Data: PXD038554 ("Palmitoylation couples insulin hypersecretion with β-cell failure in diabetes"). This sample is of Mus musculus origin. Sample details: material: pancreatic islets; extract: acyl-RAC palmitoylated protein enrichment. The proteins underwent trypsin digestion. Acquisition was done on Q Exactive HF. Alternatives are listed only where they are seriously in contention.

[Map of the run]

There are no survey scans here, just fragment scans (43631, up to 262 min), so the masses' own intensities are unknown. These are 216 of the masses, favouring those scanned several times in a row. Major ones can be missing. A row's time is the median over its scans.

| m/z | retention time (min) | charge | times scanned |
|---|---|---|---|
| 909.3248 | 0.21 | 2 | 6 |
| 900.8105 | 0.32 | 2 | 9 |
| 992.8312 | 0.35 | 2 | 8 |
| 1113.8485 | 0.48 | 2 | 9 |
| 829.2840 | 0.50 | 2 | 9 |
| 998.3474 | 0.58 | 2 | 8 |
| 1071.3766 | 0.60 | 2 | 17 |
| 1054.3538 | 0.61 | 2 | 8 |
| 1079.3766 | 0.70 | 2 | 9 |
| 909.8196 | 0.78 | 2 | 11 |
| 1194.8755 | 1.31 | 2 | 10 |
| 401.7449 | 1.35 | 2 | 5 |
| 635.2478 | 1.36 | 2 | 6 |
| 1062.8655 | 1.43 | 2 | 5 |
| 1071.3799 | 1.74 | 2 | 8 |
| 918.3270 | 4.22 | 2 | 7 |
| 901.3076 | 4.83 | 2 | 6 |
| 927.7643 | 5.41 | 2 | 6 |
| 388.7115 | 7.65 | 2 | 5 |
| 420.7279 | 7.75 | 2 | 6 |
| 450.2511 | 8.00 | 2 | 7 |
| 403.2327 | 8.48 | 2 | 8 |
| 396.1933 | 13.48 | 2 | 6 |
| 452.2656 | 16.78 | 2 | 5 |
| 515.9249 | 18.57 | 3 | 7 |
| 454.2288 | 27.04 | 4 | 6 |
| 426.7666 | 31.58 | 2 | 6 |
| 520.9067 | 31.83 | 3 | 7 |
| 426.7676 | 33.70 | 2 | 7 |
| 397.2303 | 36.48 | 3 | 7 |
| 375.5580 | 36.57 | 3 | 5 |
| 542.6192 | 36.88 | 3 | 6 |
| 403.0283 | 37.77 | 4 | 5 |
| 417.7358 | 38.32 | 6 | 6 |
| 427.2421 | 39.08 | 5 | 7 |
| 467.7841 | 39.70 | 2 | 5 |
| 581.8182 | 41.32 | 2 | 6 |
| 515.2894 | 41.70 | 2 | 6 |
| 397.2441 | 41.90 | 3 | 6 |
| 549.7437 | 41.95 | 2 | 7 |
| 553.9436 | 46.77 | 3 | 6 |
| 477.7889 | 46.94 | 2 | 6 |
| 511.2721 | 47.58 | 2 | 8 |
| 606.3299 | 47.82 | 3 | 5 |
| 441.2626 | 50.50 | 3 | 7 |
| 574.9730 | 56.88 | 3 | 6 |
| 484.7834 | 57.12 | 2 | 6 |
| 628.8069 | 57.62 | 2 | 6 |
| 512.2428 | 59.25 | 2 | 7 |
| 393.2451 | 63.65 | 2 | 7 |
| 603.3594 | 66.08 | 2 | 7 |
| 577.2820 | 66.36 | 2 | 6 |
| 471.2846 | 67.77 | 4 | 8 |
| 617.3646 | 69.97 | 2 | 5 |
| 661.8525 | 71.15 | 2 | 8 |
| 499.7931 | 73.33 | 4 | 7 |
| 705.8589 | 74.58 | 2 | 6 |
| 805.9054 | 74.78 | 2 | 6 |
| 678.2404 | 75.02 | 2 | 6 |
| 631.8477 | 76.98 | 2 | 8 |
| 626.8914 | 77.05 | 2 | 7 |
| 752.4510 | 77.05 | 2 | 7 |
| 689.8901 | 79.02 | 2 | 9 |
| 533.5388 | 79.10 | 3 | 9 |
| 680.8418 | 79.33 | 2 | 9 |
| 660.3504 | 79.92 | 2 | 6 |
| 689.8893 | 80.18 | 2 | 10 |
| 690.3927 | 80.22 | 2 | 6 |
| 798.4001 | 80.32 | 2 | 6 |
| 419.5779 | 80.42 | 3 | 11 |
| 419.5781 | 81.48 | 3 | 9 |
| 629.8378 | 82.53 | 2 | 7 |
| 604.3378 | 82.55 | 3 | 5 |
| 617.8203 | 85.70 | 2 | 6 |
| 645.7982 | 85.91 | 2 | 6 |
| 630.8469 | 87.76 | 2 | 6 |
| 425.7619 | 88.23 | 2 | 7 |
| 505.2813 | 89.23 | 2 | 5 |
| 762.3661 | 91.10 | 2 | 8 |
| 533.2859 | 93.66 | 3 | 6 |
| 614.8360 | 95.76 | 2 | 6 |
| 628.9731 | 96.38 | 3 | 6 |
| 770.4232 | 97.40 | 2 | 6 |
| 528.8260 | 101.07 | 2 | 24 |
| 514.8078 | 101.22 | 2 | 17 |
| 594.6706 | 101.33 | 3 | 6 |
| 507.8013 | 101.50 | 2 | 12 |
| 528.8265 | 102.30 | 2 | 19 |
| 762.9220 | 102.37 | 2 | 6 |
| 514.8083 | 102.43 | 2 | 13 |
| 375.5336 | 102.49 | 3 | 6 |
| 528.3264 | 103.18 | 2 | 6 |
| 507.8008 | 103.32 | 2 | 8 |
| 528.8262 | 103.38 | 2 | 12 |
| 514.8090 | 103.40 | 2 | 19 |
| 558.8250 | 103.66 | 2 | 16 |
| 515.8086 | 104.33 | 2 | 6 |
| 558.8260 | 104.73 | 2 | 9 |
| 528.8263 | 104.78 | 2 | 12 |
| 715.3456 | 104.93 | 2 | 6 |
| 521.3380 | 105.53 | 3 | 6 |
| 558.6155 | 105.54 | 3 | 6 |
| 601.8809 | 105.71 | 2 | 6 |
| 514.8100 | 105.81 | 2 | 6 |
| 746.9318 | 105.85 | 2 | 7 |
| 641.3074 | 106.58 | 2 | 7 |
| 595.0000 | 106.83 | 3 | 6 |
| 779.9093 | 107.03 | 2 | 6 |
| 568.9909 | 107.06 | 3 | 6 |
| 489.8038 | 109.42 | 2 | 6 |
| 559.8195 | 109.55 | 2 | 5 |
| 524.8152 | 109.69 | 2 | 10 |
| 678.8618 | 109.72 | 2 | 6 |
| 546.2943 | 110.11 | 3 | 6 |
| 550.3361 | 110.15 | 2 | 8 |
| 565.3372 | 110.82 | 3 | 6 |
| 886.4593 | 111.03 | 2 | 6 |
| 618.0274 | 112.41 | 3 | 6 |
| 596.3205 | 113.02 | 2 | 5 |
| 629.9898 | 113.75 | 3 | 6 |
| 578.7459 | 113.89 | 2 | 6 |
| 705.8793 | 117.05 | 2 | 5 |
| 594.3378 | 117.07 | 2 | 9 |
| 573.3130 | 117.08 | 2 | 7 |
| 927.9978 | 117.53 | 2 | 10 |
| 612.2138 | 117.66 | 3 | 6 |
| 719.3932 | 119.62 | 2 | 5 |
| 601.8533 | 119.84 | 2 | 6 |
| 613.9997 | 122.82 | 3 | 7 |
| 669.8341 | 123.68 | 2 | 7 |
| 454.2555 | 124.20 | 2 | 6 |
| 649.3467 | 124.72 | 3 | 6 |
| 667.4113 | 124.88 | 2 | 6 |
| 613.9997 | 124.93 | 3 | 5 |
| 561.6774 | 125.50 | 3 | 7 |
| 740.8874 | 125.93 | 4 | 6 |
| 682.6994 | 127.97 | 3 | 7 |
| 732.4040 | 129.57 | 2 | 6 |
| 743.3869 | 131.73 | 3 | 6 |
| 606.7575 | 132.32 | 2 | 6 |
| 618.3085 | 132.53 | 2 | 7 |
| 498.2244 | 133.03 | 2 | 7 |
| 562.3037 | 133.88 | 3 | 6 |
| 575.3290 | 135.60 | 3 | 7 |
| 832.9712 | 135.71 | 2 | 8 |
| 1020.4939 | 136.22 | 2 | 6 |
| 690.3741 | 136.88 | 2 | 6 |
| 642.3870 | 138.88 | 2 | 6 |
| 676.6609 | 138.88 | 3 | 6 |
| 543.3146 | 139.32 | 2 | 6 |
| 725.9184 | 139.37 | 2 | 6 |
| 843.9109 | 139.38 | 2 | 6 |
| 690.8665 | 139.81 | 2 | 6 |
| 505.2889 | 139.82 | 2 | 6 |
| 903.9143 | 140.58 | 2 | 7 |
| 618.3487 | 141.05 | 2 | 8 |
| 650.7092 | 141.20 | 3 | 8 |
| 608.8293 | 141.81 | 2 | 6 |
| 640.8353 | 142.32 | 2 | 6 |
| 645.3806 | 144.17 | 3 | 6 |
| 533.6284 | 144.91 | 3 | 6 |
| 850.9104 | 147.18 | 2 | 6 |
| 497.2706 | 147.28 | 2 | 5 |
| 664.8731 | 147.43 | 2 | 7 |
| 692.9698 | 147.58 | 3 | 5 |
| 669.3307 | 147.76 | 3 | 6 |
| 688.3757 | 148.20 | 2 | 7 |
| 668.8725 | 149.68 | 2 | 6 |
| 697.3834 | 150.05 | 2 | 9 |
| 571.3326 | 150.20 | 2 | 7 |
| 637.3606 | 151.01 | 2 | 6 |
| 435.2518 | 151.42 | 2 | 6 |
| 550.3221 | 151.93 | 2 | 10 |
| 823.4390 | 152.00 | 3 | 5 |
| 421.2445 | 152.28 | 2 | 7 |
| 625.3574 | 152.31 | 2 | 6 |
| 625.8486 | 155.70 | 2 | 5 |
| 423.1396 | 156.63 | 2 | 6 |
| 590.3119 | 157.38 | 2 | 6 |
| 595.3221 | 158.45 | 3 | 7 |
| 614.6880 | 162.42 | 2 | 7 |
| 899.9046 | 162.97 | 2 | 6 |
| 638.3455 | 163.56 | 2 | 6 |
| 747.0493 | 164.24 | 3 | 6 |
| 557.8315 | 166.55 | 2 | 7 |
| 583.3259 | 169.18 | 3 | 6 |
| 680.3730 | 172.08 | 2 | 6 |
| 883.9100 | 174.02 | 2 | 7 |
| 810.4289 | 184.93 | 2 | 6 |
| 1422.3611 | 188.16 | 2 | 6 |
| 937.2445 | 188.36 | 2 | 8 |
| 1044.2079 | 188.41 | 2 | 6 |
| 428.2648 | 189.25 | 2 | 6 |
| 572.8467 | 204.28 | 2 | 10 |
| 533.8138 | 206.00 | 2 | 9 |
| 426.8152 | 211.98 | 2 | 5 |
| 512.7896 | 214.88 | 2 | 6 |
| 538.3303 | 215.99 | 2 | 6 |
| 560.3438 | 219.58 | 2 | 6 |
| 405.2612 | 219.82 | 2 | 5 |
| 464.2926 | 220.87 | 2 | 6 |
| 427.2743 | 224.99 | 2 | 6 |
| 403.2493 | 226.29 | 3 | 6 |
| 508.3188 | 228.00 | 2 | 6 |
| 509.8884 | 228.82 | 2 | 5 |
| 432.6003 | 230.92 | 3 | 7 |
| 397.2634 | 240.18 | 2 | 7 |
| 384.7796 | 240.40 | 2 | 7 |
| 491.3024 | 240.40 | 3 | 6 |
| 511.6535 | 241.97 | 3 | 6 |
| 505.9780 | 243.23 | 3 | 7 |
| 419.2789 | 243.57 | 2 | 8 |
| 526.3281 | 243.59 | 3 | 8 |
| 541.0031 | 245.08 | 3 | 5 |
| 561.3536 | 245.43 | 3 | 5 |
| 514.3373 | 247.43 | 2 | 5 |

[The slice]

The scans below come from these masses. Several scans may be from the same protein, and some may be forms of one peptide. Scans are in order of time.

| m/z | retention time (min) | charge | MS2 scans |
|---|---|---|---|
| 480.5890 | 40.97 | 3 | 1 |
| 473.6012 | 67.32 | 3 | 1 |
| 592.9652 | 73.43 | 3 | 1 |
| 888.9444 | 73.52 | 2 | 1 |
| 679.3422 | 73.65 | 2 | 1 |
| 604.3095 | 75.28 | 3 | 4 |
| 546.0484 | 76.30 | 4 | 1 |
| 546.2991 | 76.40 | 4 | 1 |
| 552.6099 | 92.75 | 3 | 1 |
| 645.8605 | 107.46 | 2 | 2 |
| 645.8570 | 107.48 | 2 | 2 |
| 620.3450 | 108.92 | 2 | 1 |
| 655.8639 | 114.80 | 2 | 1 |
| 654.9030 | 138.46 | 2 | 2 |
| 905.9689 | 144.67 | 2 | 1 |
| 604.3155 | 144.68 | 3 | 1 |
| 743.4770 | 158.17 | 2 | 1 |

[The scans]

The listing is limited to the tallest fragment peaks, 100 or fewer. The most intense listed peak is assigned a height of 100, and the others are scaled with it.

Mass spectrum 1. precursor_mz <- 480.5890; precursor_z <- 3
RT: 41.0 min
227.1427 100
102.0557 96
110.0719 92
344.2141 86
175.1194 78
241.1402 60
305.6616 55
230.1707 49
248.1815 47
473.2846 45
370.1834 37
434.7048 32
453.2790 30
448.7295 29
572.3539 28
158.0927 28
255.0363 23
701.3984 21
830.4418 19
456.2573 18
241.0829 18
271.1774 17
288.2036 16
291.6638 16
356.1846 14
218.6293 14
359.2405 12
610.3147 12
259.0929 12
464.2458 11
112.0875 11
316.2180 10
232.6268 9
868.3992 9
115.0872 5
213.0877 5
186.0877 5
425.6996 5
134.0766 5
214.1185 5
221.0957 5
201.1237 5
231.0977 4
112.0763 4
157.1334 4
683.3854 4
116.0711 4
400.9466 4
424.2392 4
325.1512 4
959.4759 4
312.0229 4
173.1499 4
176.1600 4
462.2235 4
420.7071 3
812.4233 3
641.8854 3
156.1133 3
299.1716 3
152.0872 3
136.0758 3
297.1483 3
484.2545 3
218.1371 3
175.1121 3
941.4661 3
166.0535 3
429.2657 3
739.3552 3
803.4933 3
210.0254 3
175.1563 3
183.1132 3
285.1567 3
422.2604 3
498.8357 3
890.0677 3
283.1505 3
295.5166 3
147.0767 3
Ion assignments:
ion	m/z
y1 +R	175.1194
y2 +L	288.2036
y3 +A	359.2405
y4 +N	473.2846
y5 +V	572.3539
y6 +E	701.3984
y7 +E	830.4418
y8 +E	959.4759
b1 +[TMT6plex]-N	344.2141
b2++ +H	241.1402
b3 +E	610.3147
b3++	305.6616
b4 +E	739.3552
b4++	370.1834
b5 +E	868.3992
b5++	434.7048
y1-NH3	158.0927
y2-NH3	271.1774
y4-NH3	456.2573
y6-H2O	683.3854
y7-H2O	812.4233
y8-H2O	941.4661
b2-NH3	464.2458
b2-NH3++	232.6268
b3-NH3++	297.1483
b5-H2O++	425.6996
a1	316.2180
a2	453.2790
int(NA)	186.0877
int(VN)	214.1185
int(EE-CO)	231.0977
int(EE-H2O)	241.0829
int(EE)	259.0929
int(VNA)	285.1567
int(NAL)	299.1716
Imm-E	102.0557
Imm-H	110.0719
Imm-R-NH3	112.0875
tag ion	230.1707
Assignment: [TMT6plex]-NHEEEVNALR
Assignment confidence: 99%
From: Keratin, type I cuticular Ha6 (Krt36, B1AQ75) (or a close relative), a common contaminant

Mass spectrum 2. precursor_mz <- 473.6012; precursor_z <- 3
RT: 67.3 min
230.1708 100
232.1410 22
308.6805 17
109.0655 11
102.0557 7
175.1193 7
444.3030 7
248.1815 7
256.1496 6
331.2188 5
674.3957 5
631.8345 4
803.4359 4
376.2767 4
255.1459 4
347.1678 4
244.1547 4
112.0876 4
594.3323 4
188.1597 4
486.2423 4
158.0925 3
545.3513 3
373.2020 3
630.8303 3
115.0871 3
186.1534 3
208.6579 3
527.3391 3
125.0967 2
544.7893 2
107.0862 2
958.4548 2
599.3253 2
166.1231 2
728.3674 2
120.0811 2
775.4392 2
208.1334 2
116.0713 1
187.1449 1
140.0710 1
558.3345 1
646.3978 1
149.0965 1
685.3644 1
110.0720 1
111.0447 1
Ion assignments:
ion	m/z
y1 +R	175.1193
y2 +G	232.1410
y3 +D	347.1678
y5++ +IR	308.6805
y6++ +E	373.2020
y9++ +ITE	544.7893
b1 +[TMT6plex]-T	331.2188
b2 +I	444.3030
b3 +T	545.3513
b4 +E	674.3957
b5 +E	803.4359
b8++ +IRD	594.3323
y1-NH3	158.0925
y4-NH3	486.2423
y5-NH3	599.3253
y6-NH3	728.3674
y8-NH3	958.4548
b3-H2O	527.3391
a4	646.3978
a5	775.4392
Imm-E	102.0557
Imm-R-NH3	112.0876
tag ion	230.1708
Assignment: [TMT6plex]-TITEEIRDGR
Assignment confidence: 99%
From: Keratin, type I cuticular Ha6 (Krt36, B1AQ75) (or a close relative), a common contaminant

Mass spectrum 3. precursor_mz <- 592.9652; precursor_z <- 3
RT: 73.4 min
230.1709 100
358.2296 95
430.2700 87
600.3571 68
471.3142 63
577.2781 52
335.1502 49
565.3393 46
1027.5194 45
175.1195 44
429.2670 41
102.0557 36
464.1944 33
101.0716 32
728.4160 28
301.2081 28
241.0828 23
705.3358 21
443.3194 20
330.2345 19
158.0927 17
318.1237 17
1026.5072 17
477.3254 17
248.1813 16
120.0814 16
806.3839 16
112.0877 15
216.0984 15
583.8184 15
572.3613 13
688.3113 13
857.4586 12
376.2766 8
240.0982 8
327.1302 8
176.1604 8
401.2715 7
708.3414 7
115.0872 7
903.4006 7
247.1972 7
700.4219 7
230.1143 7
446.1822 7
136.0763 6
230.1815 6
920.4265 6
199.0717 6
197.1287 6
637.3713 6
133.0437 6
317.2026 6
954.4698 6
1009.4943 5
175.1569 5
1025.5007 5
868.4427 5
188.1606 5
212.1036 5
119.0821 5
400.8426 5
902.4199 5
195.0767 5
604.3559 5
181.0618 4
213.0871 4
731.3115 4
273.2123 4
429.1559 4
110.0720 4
Ion assignments:
ion	m/z
y1 +R	175.1195
y2 +C[Carbamidomethyl]	335.1502
y3 +E	464.1944
y4 +L	577.2781
y5 +Q	705.3358
y6 +T	806.3839
y7 +N	920.4265
b1 +[TMT6plex]-Q	358.2296
b2 +L	471.3142
b3 +E	600.3571
b4 +Q	728.4160
b5 +E	857.4586
y1-NH3	158.0927
y2-NH3	318.1237
y3-H2O	446.1822
y5-NH3	688.3113
y7-H2O	902.4199
y7-NH3	903.4006
b6-NH3	954.4698
a1	330.2345
a2	443.3194
a3	572.3613
a4	700.4219
int(TQ-H2O)	212.1036
int(NT)	216.0984
int(TQ)	230.1143
Imm-Q	101.0716
Imm-E	102.0557
Imm-R-NH3	112.0877
Imm-C(cam)	133.0437
tag ion	230.1709
Assignment: [TMT6plex]-QLEQENTQLEC[Carbamidomethyl]R
Assignment confidence: 99%
From: Keratin, type I cuticular Ha6 (Krt36, B1AQ75) (or a close relative), a common contaminant

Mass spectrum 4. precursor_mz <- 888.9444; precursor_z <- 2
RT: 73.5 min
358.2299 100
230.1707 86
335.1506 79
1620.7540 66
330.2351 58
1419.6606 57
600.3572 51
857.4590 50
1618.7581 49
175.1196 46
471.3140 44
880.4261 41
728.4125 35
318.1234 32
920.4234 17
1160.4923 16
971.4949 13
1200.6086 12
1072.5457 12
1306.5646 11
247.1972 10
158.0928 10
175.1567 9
Same neutral mass as scan 3, in a different charge state and at about the same time. Shared peaks include that scan's b1, b2, b3, b4, b5, y1, y2 and y7.
Ion assignments:
ion	m/z
y1 +R	175.1196
y2 +C[Carbamidomethyl]	335.1506
y7	920.4234
y10 +EQE	1306.5646
y11 +L	1419.6606
b1 +[TMT6plex]-Q	358.2299
b2 +L	471.3140
b3 +E	600.3572
b4 +Q	728.4125
b5 +E	857.4590
b6 +N	971.4949
b7 +T	1072.5457
b8 +Q	1200.6086
y1-NH3	158.0928
y2-NH3	318.1234
y9-NH3	1160.4923
a1	330.2351
precursor-NH3++	880.4261
tag ion	230.1707
Assignment: [TMT6plex]-QLEQENTQLEC[Carbamidomethyl]R
Assignment confidence: 99%
From: Keratin, type I cuticular Ha6 (Krt36, B1AQ75) (or a close relative), a common contaminant

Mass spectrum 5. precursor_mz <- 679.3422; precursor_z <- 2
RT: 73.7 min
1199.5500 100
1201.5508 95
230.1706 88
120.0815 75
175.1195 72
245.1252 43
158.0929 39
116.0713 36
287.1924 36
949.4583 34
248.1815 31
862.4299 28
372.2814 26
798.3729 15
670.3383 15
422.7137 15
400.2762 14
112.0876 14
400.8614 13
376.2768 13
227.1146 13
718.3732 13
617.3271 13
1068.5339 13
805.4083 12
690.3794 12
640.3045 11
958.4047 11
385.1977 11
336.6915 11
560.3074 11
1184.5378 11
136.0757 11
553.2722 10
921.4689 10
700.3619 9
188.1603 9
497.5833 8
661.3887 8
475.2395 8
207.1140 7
Ion assignments:
ion	m/z
y1 +R	175.1195
y5	553.2722
y6 +S	640.3045
y8 +GT	798.3729
y9 +C[Carbamidomethyl]	958.4047
b1 +[TMT6plex]-G	287.1924
b2 +L	400.2762
b3 +C[Carbamidomethyl]	560.3074
b4 +G	617.3271
b5 +T	718.3732
b6 +S	805.4083
b7 +G	862.4299
b8 +S	949.4583
y1-NH3	158.0929
y2-NH3	245.1252
b5-H2O	700.3619
a2	372.2814
a5	690.3794
a8	921.4689
precursor-H2O++	670.3383
Imm-R-NH3	112.0876
Imm-F	120.0815
tag ion	230.1706
Assignment: [TMT6plex]-GLC[Carbamidomethyl]GTSGSFSR
Assignment confidence: 99%
From: Keratin, type I cuticular Ha6 (Krt36, B1AQ75) (or a close relative), a common contaminant

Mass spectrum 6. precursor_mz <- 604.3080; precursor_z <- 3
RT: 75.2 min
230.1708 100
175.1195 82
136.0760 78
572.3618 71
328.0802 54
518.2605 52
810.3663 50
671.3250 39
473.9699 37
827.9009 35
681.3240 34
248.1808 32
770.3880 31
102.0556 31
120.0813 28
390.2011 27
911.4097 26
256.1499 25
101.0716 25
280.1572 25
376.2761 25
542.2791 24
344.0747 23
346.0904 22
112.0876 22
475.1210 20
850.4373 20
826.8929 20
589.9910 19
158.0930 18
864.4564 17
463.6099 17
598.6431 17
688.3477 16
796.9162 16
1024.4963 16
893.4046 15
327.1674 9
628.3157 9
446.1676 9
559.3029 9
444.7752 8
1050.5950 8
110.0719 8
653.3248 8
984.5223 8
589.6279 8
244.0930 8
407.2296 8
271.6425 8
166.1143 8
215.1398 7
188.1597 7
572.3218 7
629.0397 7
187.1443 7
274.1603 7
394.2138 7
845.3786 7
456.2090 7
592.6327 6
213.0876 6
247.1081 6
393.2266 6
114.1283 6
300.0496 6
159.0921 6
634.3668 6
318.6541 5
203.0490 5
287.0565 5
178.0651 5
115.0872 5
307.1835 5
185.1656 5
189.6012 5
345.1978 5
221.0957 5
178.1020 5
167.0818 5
Ion assignments:
ion	m/z
y1 +R	175.1195
y2++ +R	166.1143
y4 +NN	559.3029
y4++	280.1572
y5 +E	688.3477
y6++ +V	394.2138
b1 +[TMT6plex]-C[Carbamidomethyl]	390.2011
b2 +Q	518.2605
b3 +Y	681.3240
b4 +E	810.3663
b5 +T	911.4097
b6 +L	1024.4963
y1-NH3	158.0930
y4-NH3	542.2791
y4-NH3++	271.6425
y5-NH3	671.3250
y6-NH3	770.3880
y8-NH3	984.5223
b5-H2O	893.4046
a3	653.3248
Imm-Q	101.0716
Imm-E	102.0556
Imm-R-NH3	112.0876
Imm-Y	136.0760
tag ion	230.1708
Assignment: [TMT6plex]-C[Carbamidomethyl]QYETLVENNRR
Assignment confidence: 99%
From: Keratin, type I cuticular Ha6 (Krt36, B1AQ75) (or a close relative), a common contaminant

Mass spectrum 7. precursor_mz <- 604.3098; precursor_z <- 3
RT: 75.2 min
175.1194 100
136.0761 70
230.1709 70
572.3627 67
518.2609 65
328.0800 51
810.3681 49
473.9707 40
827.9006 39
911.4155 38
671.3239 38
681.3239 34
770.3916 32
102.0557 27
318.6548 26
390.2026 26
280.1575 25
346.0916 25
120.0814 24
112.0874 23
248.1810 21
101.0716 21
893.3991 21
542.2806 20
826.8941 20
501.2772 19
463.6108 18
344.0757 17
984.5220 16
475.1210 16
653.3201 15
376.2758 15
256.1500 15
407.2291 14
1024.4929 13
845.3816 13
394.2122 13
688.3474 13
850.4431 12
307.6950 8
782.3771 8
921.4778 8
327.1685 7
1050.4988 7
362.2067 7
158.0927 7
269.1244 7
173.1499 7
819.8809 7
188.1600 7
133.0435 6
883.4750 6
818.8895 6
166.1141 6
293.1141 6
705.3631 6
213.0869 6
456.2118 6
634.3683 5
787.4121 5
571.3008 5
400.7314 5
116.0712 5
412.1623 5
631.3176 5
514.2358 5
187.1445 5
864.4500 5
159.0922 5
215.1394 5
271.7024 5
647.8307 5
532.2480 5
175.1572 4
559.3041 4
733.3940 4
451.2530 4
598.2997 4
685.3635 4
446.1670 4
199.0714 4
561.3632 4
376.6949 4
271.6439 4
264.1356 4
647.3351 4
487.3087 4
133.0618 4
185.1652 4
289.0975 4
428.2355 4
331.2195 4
Same precursor as scan 6 and at about the same time. Recurring here: scan 6's b5, b6, y1, y2++, y4, y4++, y5 and y6++.
Ion assignments:
ion	m/z
y1 +R	175.1194
y2 +R	331.2195
y2++	166.1141
y4 +NN	559.3041
y4++	280.1575
y5 +E	688.3474
y6 +V	787.4121
y6++	394.2122
y8++ +TL	501.2772
y10++ +YE	647.3351
b1 +[TMT6plex]-C[Carbamidomethyl]	390.2026
b2 +Q	518.2609
b3 +Y	681.3239
b4 +E	810.3681
b5 +T	911.4155
b6 +L	1024.4929
b11++	818.8895
y1-NH3	158.0927
y3-NH3	428.2355
y4-NH3	542.2806
y4-NH3++	271.6439
y5-NH3	671.3239
y6-NH3	770.3916
y7-NH3	883.4750
y8-NH3	984.5220
b5-H2O	893.3991
a1	362.2067
a3	653.3201
a4	782.3771
precursor-H2O+++	598.2997
int(TL-CO)	187.1445
int(TL)	215.1394
int(YE)	293.1141
int(ENNR)	514.2358
Imm-Q	101.0716
Imm-E	102.0557
Imm-R-NH3	112.0874
Imm-C(cam)	133.0435
Imm-Y	136.0761
tag ion	230.1709
y10++ isotope	647.8307
Assignment: [TMT6plex]-C[Carbamidomethyl]QYETLVENNRR
Assignment confidence: 99%
From: Keratin, type I cuticular Ha6 (Krt36, B1AQ75) (or a close relative), a common contaminant

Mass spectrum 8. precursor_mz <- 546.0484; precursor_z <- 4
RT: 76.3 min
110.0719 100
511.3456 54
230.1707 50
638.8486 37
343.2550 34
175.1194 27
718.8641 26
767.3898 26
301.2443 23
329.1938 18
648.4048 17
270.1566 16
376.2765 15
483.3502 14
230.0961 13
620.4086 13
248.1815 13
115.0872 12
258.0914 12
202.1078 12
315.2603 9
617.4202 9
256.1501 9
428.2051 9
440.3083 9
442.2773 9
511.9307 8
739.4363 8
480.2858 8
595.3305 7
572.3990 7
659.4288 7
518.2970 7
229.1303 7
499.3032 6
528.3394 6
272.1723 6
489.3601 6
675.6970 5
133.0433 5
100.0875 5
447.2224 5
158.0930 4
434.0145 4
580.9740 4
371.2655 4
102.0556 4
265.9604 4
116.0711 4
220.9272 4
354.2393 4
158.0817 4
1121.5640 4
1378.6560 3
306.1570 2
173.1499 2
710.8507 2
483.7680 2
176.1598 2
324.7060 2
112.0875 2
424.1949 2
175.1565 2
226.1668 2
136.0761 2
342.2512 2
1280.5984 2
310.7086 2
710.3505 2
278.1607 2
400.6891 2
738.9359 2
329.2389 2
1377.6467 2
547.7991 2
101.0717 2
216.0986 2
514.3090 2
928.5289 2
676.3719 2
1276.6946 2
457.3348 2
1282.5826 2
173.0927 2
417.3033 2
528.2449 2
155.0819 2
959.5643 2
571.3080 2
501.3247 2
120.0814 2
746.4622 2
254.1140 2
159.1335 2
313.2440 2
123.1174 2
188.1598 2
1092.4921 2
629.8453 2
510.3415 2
Ion assignments:
ion	m/z
y1 +R	175.1194
y4 +PAV	442.2773
y6 +C[Carbamidomethyl]K[TMT6plex]	959.5643
y6++	480.2858
y8++ +TE	595.3305
y9 +S	1276.6946
y9++	638.8486
y10++ +C[Carbamidomethyl]	718.8641
y11++ +P	767.3898
y11+++	511.9307
b1 +[TMT6plex]-L	343.2550
b2 +P	440.3083
b3 +A	511.3456
b4 +H	648.4048
b4++	324.7060
y1-NH3	158.0930
y9-H2O++	629.8453
y10-NH3++	710.3505
a1	315.2603
a3	483.3502
a4	620.4086
int(PC[Carbamidomethyl]-CO)	230.0961
int(PC[Carbamidomethyl])	258.0914
int(PAH)	306.1570
int(C[Carbamidomethyl]K[TMT6plex])	518.2970
Imm-E	102.0556
Imm-H	110.0719
Imm-R-NH3	112.0875
Imm-C(cam)	133.0433
tag ion	230.1707
y10-NH3++ isotope	710.8507
Assignment: [TMT6plex]-LPAHPC[Carbamidomethyl]STEC[Carbamidomethyl]K[TMT6plex]PAVR
Assignment confidence: 99%
From: Keratin, type I cuticular Ha6 (Krt36, B1AQ75) (or a close relative), a common contaminant

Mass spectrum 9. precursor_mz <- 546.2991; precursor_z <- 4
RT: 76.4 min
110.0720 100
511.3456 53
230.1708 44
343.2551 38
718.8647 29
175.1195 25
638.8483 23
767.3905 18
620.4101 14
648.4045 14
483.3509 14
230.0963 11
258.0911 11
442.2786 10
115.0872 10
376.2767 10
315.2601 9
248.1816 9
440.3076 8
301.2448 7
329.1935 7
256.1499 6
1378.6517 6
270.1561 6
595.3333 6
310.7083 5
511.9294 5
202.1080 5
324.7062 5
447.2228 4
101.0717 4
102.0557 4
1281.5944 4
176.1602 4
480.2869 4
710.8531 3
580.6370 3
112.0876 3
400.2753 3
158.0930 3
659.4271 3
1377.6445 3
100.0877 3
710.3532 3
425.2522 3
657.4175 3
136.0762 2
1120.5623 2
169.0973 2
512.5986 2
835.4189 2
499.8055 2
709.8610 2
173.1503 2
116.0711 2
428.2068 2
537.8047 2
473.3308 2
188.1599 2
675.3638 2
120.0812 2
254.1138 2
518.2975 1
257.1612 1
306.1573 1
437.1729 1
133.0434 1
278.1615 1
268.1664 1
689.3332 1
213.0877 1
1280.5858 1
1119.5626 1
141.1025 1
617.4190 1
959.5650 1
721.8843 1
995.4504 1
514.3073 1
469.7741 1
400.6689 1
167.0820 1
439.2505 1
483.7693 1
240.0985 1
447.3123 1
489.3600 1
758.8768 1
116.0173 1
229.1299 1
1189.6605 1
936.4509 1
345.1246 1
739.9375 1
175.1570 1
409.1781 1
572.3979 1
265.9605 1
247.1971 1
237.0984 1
Ion assignments:
ion	m/z
y1 +R	175.1195
y4 +PAV	442.2786
y5++ +K[TMT6plex]	400.2753
y6 +C[Carbamidomethyl]	959.5650
y6++	480.2869
y8 +TE	1189.6605
y8++	595.3333
y9++ +S	638.8483
y10++ +C[Carbamidomethyl]	718.8647
y11++ +P	767.3905
y11+++	511.9294
b1 +[TMT6plex]-L	343.2551
b2 +P	440.3076
b3 +A	511.3456
b4 +H	648.4045
b4++	324.7062
b11+++	580.6370
y1-NH3	158.0930
y2-NH3	257.1612
y4-NH3	425.2522
y10-H2O++	709.8610
y10-NH3++	710.3532
y11-NH3++	758.8768
a1	315.2601
a3	483.3509
a4	620.4101
int(PA-CO)	141.1025
int(PA)	169.0973
int(PC[Carbamidomethyl]-CO)	230.0963
int(PC[Carbamidomethyl])	258.0911
int(PAV)	268.1664
int(PAH)	306.1573
int(PC[Carbamidomethyl]S)	345.1246
int(C[Carbamidomethyl]K[TMT6plex])	518.2975
Imm-E	102.0557
Imm-H	110.0720
Imm-R-NH3	112.0876
Imm-C(cam)	133.0434
tag ion	230.1708
y10-NH3++ isotope	710.8531
Assignment: [TMT6plex]-LPAHPC[Carbamidomethyl]STEC[Carbamidomethyl]K[TMT6plex]PAVR isolated at M+1
Assignment confidence: 99%
From: Keratin, type I cuticular Ha6 (Krt36, B1AQ75) (or a close relative), a common contaminant

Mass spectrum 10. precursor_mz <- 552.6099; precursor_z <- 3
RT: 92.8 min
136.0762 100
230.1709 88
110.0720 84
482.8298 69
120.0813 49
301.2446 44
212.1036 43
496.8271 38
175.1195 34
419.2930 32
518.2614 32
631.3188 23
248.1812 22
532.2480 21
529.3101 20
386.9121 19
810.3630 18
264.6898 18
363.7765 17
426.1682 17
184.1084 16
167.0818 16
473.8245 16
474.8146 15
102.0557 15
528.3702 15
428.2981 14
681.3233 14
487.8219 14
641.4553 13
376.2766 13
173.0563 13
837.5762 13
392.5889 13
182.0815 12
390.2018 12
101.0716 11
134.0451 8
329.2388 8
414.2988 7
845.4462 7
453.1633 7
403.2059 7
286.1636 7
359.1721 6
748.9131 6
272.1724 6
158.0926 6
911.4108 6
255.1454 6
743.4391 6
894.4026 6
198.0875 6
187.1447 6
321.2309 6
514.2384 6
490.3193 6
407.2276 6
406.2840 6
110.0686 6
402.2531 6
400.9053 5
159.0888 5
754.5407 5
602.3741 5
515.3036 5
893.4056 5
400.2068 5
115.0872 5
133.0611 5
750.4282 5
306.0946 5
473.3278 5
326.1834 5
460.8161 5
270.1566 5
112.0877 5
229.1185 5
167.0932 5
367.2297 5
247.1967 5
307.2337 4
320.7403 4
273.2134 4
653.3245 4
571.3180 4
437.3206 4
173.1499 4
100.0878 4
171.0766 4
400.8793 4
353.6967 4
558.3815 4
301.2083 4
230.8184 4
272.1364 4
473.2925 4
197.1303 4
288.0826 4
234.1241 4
Ion assignments:
ion	m/z
y1 +R	175.1195
y3 +NN	403.2059
y4 +E	532.2480
y5 +V	631.3188
y7 +TL	845.4462
b1 +[TMT6plex]-C[Carbamidomethyl]	390.2018
b2 +Q	518.2614
b3 +Y	681.3233
b4 +E	810.3630
b5 +T	911.4108
y1-NH3	158.0926
y2-NH3	272.1364
y4-H2O	514.2384
b5-H2O	893.4056
a3	653.3245
Imm-Q	101.0716
Imm-E	102.0557
Imm-R-NH3	112.0877
Imm-Y	136.0762
tag ion	230.1709
b5-H2O isotope	894.4026
Assignment: [TMT6plex]-C[Carbamidomethyl]QYETLVENNR isolated at M+1
Assignment confidence: 99%
From: Keratin, type I cuticular Ha6 (Krt36, B1AQ75) (or a close relative), a common contaminant

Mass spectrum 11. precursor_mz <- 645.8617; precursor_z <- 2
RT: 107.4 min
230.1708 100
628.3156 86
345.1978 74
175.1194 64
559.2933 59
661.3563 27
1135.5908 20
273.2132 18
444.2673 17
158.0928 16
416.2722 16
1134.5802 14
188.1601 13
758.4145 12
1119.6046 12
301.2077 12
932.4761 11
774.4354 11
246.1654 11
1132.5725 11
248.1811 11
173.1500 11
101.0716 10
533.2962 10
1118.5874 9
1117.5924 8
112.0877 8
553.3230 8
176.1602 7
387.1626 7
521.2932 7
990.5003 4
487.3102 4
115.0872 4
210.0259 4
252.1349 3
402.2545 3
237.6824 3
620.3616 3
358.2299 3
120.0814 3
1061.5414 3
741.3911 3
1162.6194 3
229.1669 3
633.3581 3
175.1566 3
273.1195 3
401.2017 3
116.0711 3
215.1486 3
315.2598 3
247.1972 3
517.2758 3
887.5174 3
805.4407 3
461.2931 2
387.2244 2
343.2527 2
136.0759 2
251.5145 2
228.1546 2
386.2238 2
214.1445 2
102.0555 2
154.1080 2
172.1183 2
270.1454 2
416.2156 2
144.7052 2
Ion assignments:
ion	m/z
y1 +R	175.1194
y4 +LND	517.2758
y6 +QI	758.4145
y8 +TM	990.5003
b1 +[TMT6plex]-A	301.2077
b2 +T	402.2545
b3 +M	533.2962
b4 +Q	661.3563
b5 +I	774.4354
b6 +L	887.5174
y1-NH3	158.0928
y2-NH3	273.1195
y3-NH3	387.1626
y6-NH3	741.3911
a1	273.2132
a4	633.3581
Imm-Q	101.0716
Imm-R-NH3	112.0877
tag ion	230.1708
Assignment: [TMT6plex]-ATMQILNDR
Assignment confidence: 99%
From: Keratin, type I cuticular Ha6 (Krt36, B1AQ75) (or a close relative), a common contaminant

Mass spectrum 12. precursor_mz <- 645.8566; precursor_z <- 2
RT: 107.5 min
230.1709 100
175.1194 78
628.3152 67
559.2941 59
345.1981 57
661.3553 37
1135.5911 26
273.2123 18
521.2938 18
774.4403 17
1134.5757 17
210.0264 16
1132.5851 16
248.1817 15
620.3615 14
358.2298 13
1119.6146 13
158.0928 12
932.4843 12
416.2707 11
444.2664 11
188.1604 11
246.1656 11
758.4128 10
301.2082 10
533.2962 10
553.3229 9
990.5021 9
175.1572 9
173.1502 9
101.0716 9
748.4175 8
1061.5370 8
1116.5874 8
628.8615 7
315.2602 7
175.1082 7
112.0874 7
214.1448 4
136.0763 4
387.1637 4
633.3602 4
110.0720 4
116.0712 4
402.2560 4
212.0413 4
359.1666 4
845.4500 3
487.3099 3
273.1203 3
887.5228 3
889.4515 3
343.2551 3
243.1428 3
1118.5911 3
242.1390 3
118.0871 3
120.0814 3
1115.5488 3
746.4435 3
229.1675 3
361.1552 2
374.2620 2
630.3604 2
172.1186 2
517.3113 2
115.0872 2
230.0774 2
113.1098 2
The same precursor as scan 11 and at about the same time. Recurring here: that scan's b2, b3, b4, b5, b6, y1, y6 and y8.
Ion assignments:
ion	m/z
y1 +R	175.1194
y5	630.3604
y6 +Q	758.4128
y7 +M	889.4515
y8 +T	990.5021
b1 +[TMT6plex]-A	301.2082
b2 +T	402.2560
b3 +M	533.2962
b4 +Q	661.3553
b5 +I	774.4403
b6 +L	887.5228
b8 +ND	1116.5874
y1-NH3	158.0928
y2-NH3	273.1203
y3-NH3	387.1637
a1	273.2123
a2	374.2620
a4	633.3602
a5	746.4435
int(TMQ)	361.1552
Imm-Q	101.0716
Imm-R-NH3	112.0874
tag ion	230.1709
Assignment: [TMT6plex]-ATMQILNDR
Assignment confidence: 99%
From: Keratin, type I cuticular Ha6 (Krt36, B1AQ75) (or a close relative), a common contaminant

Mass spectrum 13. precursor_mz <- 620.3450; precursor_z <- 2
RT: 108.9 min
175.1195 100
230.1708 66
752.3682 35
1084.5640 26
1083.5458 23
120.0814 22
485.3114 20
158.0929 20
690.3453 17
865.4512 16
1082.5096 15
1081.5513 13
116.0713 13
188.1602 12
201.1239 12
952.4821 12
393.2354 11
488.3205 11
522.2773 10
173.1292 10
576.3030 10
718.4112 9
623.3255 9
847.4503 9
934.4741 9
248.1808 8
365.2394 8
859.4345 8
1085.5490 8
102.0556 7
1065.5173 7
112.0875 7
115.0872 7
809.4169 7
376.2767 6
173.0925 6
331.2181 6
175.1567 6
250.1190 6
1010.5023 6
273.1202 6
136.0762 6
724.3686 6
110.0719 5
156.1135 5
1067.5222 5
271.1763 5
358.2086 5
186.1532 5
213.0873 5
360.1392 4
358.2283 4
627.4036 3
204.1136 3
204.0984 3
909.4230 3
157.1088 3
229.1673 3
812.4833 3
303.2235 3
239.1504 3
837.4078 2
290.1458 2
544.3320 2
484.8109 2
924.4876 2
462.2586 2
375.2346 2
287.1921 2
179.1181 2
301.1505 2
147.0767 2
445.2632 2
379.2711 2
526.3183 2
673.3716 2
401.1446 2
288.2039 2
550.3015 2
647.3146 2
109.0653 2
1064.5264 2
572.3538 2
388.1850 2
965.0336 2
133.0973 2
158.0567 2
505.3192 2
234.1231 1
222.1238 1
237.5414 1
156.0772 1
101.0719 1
Ion assignments:
ion	m/z
y1 +R	175.1195
y2 +L	288.2039
y3 +S	375.2346
y4 +L	488.3205
y6 +TE	718.4112
y7 +E	847.4503
b1 +[TMT6plex]-Y	393.2354
b2 +E	522.2773
b3 +T	623.3255
b4 +E	752.3682
b5 +L	865.4512
b6 +S	952.4821
y1-H2O	157.1088
y1-NH3	158.0929
y2-NH3	271.1763
y3-NH3	358.2086
b6-H2O	934.4741
a1	365.2394
a4	724.3686
a6	924.4876
int(ETE)	360.1392
Imm-E	102.0556
Imm-R-NH3	112.0875
Imm-Y	136.0762
tag ion	230.1708
Assignment: [TMT6plex]-YETELSLR
Assignment confidence: 99%
From: Keratin, type I cuticular Ha6 (Krt36, B1AQ75) (or a close relative), a common contaminant

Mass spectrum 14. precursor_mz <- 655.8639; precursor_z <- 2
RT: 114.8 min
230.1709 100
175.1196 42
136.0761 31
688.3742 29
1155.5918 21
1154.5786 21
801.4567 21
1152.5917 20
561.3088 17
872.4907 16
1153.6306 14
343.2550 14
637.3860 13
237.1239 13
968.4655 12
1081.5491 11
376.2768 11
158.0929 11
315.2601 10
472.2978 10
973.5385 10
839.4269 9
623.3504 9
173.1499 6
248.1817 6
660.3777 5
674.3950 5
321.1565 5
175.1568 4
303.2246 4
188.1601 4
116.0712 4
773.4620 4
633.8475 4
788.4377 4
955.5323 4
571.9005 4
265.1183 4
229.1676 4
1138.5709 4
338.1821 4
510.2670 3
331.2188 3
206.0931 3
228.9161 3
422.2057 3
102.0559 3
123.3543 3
Ion assignments:
ion	m/z
y1 +R	175.1196
y2 +Y	338.1821
y4 +AT	510.2670
y5 +I	623.3504
y7 +SE	839.4269
y8 +E	968.4655
b1 +[TMT6plex]-L	343.2550
b2 +E	472.2978
b4 +SE	688.3742
b5 +I	801.4567
b6 +A	872.4907
b7 +T	973.5385
y1-NH3	158.0929
y2-NH3	321.1565
y3-NH3	422.2057
b7-H2O	955.5323
a1	315.2601
a4	660.3777
a5	773.4620
int(TY-CO)	237.1239
int(TY)	265.1183
Imm-E	102.0559
Imm-Y	136.0761
tag ion	230.1709
Assignment: [TMT6plex]-LESEIATYR
Assignment confidence: 99%
From: Keratin, type I cuticular Ha6 (Krt36, B1AQ75) (or a close relative), a common contaminant

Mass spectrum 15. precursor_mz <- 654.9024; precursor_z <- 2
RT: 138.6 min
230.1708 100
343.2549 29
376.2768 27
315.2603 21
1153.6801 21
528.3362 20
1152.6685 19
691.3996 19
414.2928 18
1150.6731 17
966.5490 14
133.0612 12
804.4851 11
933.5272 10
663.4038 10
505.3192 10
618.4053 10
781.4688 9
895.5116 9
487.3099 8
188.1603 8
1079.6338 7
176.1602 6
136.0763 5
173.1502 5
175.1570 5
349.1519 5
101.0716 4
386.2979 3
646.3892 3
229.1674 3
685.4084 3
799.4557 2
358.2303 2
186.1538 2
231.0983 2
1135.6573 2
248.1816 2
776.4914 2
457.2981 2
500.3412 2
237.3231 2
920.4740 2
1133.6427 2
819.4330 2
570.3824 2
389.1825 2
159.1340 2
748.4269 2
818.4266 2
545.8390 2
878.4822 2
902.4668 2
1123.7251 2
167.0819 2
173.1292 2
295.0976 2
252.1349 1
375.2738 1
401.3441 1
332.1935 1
Ion assignments:
ion	m/z
y1 +K[TMT6plex]	376.2768
y2 +E	505.3192
y3 +L	618.4053
y4 +Y	781.4688
y5 +N	895.5116
y6 +A	966.5490
b1 +[TMT6plex]-L	343.2549
b2 +A	414.2928
b3 +N	528.3362
b4 +Y	691.3996
b5 +L	804.4851
b6 +E	933.5272
y2-H2O	487.3099
y5-NH3	878.4822
a1	315.2603
a2	386.2979
a3	500.3412
a4	663.4038
a5	776.4914
precursor-NH3++	646.3892
int(ANY)	349.1519
Imm-Y	136.0763
tag ion	230.1708
Assignment: [TMT6plex]-LANYLEK[TMT6plex]
Assignment confidence: 99%
From: Keratin, type I cuticular Ha6 (Krt36, B1AQ75) (or a close relative), a common contaminant

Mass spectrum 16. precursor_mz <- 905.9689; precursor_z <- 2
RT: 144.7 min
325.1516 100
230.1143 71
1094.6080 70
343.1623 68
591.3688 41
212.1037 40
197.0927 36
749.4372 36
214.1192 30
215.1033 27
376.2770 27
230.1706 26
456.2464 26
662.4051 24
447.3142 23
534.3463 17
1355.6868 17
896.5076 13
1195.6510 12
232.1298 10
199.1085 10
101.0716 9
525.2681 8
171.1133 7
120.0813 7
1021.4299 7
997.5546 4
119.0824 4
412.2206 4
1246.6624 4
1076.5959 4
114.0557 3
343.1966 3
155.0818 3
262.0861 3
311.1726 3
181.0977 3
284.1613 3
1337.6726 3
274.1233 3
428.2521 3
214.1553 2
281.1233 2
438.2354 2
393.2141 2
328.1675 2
Ion assignments:
ion	m/z
y1 +K[TMT6plex]	376.2770
y2 +A	447.3142
y3 +S	534.3463
y4 +G	591.3688
y5 +A	662.4051
y6 +S	749.4372
y7 +F	896.5076
y8 +T	997.5546
y9 +P	1094.6080
y10 +T	1195.6510
y11 +C[Carbamidomethyl]	1355.6868
b1 +[Acetyl]-A	114.0557
b2 +T	215.1033
b3 +Q	343.1623
b4 +I	456.2464
y9-H2O	1076.5959
y11-H2O	1337.6726
b2-H2O	197.0927
b3-H2O	325.1516
b4-H2O	438.2354
a4	428.2521
int(TP-CO)	171.1133
int(TP-H2O)	181.0977
int(TP)	199.1085
int(TQ-H2O)	212.1037
int(TQ)	230.1143
int(C[Carbamidomethyl]T)	262.0861
int(IC[Carbamidomethyl])	274.1233
int(TQI)	343.1966
Imm-Q	101.0716
Imm-F	120.0813
tag ion	230.1706
Assignment: [Acetyl]-ATQIC[Carbamidomethyl]TPTFSAGSAK[TMT6plex]
Assignment confidence: 99%
From: Keratin, type I cuticular Ha6 (Krt36, B1AQ75) (or a close relative), a common contaminant

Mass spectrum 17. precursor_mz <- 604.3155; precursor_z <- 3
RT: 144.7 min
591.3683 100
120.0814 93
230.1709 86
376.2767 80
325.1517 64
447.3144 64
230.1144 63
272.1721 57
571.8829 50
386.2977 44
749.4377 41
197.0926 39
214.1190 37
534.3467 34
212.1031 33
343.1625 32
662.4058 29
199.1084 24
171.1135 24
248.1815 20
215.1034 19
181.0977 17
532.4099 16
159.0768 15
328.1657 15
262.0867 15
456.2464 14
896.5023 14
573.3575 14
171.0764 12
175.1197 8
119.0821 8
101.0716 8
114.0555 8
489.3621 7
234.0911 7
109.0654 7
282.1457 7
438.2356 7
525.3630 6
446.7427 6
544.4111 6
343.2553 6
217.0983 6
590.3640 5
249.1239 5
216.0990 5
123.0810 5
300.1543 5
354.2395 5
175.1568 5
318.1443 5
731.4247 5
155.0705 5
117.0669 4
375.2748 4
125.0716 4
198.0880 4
The same neutral mass as scan 16, at another charge and at about the same time. The peaks in common include that scan's b4, y1, y2, y3, y4, y5, y6 and y7.
Ion assignments:
ion	m/z
y1 +K[TMT6plex]	376.2767
y2 +A	447.3144
y3 +S	534.3467
y4 +G	591.3683
y5 +A	662.4058
y6 +S	749.4377
y7 +F	896.5023
b1 +[Acetyl]-A	114.0555
b2 +T	215.1034
b3 +Q	343.1625
b4 +I	456.2464
y4-H2O	573.3575
y6-H2O	731.4247
b2-H2O	197.0926
b3-H2O	325.1517
b4-H2O	438.2356
int(SA)	159.0768
int(TP-CO)	171.1135
int(TP-H2O)	181.0977
int(SAG-H2O)	198.0880
int(TP)	199.1084
int(TQ-H2O)	212.1031
int(SAG)	216.0990
int(TQ)	230.1144
int(C[Carbamidomethyl]T-CO)	234.0911
int(TF)	249.1239
int(C[Carbamidomethyl]T)	262.0867
int(TPT-H2O)	282.1457
int(TPT)	300.1543
Imm-Q	101.0716
Imm-F	120.0814
tag ion	230.1709
Assignment: [Acetyl]-ATQIC[Carbamidomethyl]TPTFSAGSAK[TMT6plex]
Assignment confidence: 99%
From: Keratin, type I cuticular Ha6 (Krt36, B1AQ75) (or a close relative), a common contaminant

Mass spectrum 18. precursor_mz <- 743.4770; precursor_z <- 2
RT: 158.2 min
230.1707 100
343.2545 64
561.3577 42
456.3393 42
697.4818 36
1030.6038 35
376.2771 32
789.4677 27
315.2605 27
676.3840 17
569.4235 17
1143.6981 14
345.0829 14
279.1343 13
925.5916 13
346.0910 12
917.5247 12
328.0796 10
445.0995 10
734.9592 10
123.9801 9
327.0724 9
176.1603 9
Ion assignments:
ion	m/z
y1 +K[TMT6plex]	376.2771
y3 +NA	561.3577
y4 +D	676.3840
y5 +I	789.4677
y6 +Q	917.5247
y7 +L	1030.6038
y8 +I	1143.6981
b1 +[TMT6plex]-L	343.2545
b2 +I	456.3393
b3 +L	569.4235
b4 +Q	697.4818
b6 +ID	925.5916
a1	315.2605
precursor-NH3++	734.9592
tag ion	230.1707
Assignment: [TMT6plex]-LILQIDNAK[TMT6plex]
Assignment confidence: 99%
From: Keratin, type I cuticular Ha6 (Krt36, B1AQ75) (or a close relative), a common contaminant

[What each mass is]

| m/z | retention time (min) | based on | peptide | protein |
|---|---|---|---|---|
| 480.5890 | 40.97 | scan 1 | [TMT6plex]-NHEEEVNALR | Krt36 (or a close relative), a contaminant |
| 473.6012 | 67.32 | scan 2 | [TMT6plex]-TITEEIRDGR | Krt36 (or a close relative), a contaminant |
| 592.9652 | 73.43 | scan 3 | [TMT6plex]-QLEQENTQLEC[Carbamidomethyl]R | Krt36 (or a close relative), a contaminant |
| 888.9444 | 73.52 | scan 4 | [TMT6plex]-QLEQENTQLEC[Carbamidomethyl]R | Krt36 (or a close relative), a contaminant |
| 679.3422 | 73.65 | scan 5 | [TMT6plex]-GLC[Carbamidomethyl]GTSGSFSR | Krt36 (or a close relative), a contaminant |
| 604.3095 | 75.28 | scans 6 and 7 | [TMT6plex]-C[Carbamidomethyl]QYETLVENNRR | Krt36 (or a close relative), a contaminant |
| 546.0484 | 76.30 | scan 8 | [TMT6plex]-LPAHPC[Carbamidomethyl]STEC[Carbamidomethyl]K[TMT6plex]PAVR | Krt36 (or a close relative), a contaminant |
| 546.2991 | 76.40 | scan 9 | [TMT6plex]-LPAHPC[Carbamidomethyl]STEC[Carbamidomethyl]K[TMT6plex]PAVR isolated at M+1 | Krt36 (or a close relative), a contaminant |
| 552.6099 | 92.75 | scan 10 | [TMT6plex]-C[Carbamidomethyl]QYETLVENNR isolated at M+1 | Krt36 (or a close relative), a contaminant |
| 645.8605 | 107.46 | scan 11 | [TMT6plex]-ATMQILNDR | Krt36 (or a close relative), a contaminant |
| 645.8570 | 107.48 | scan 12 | [TMT6plex]-ATMQILNDR | Krt36 (or a close relative), a contaminant |
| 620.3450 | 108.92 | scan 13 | [TMT6plex]-YETELSLR | Krt36 (or a close relative), a contaminant |
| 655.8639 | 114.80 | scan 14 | [TMT6plex]-LESEIATYR | Krt36 (or a close relative), a contaminant |
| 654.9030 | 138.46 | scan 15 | [TMT6plex]-LANYLEK[TMT6plex] | Krt36 (or a close relative), a contaminant |
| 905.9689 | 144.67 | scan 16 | [Acetyl]-ATQIC[Carbamidomethyl]TPTFSAGSAK[TMT6plex] | Krt36 (or a close relative), a contaminant |
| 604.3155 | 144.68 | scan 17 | [Acetyl]-ATQIC[Carbamidomethyl]TPTFSAGSAK[TMT6plex] | Krt36 (or a close relative), a contaminant |
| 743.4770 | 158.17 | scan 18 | [TMT6plex]-LILQIDNAK[TMT6plex] | Krt36 (or a close relative), a contaminant |

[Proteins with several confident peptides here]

- Scans 1, 2, 3, 4, 5, 6, 7, 8, 9, 10, 11, 12, 13, 14, 15, 16, 17 and 18: 13 peptides of Keratin, type I cuticular Ha6 (Krt36, B1AQ75), a common contaminant. These scans cover residues 2-27, 95-110, 113-124, 164-172, 182-189, 230-239, 267-278, 386-394, 404-418 and 451-460 of its 473 residues. 4 of the peptides could also come from a close relative.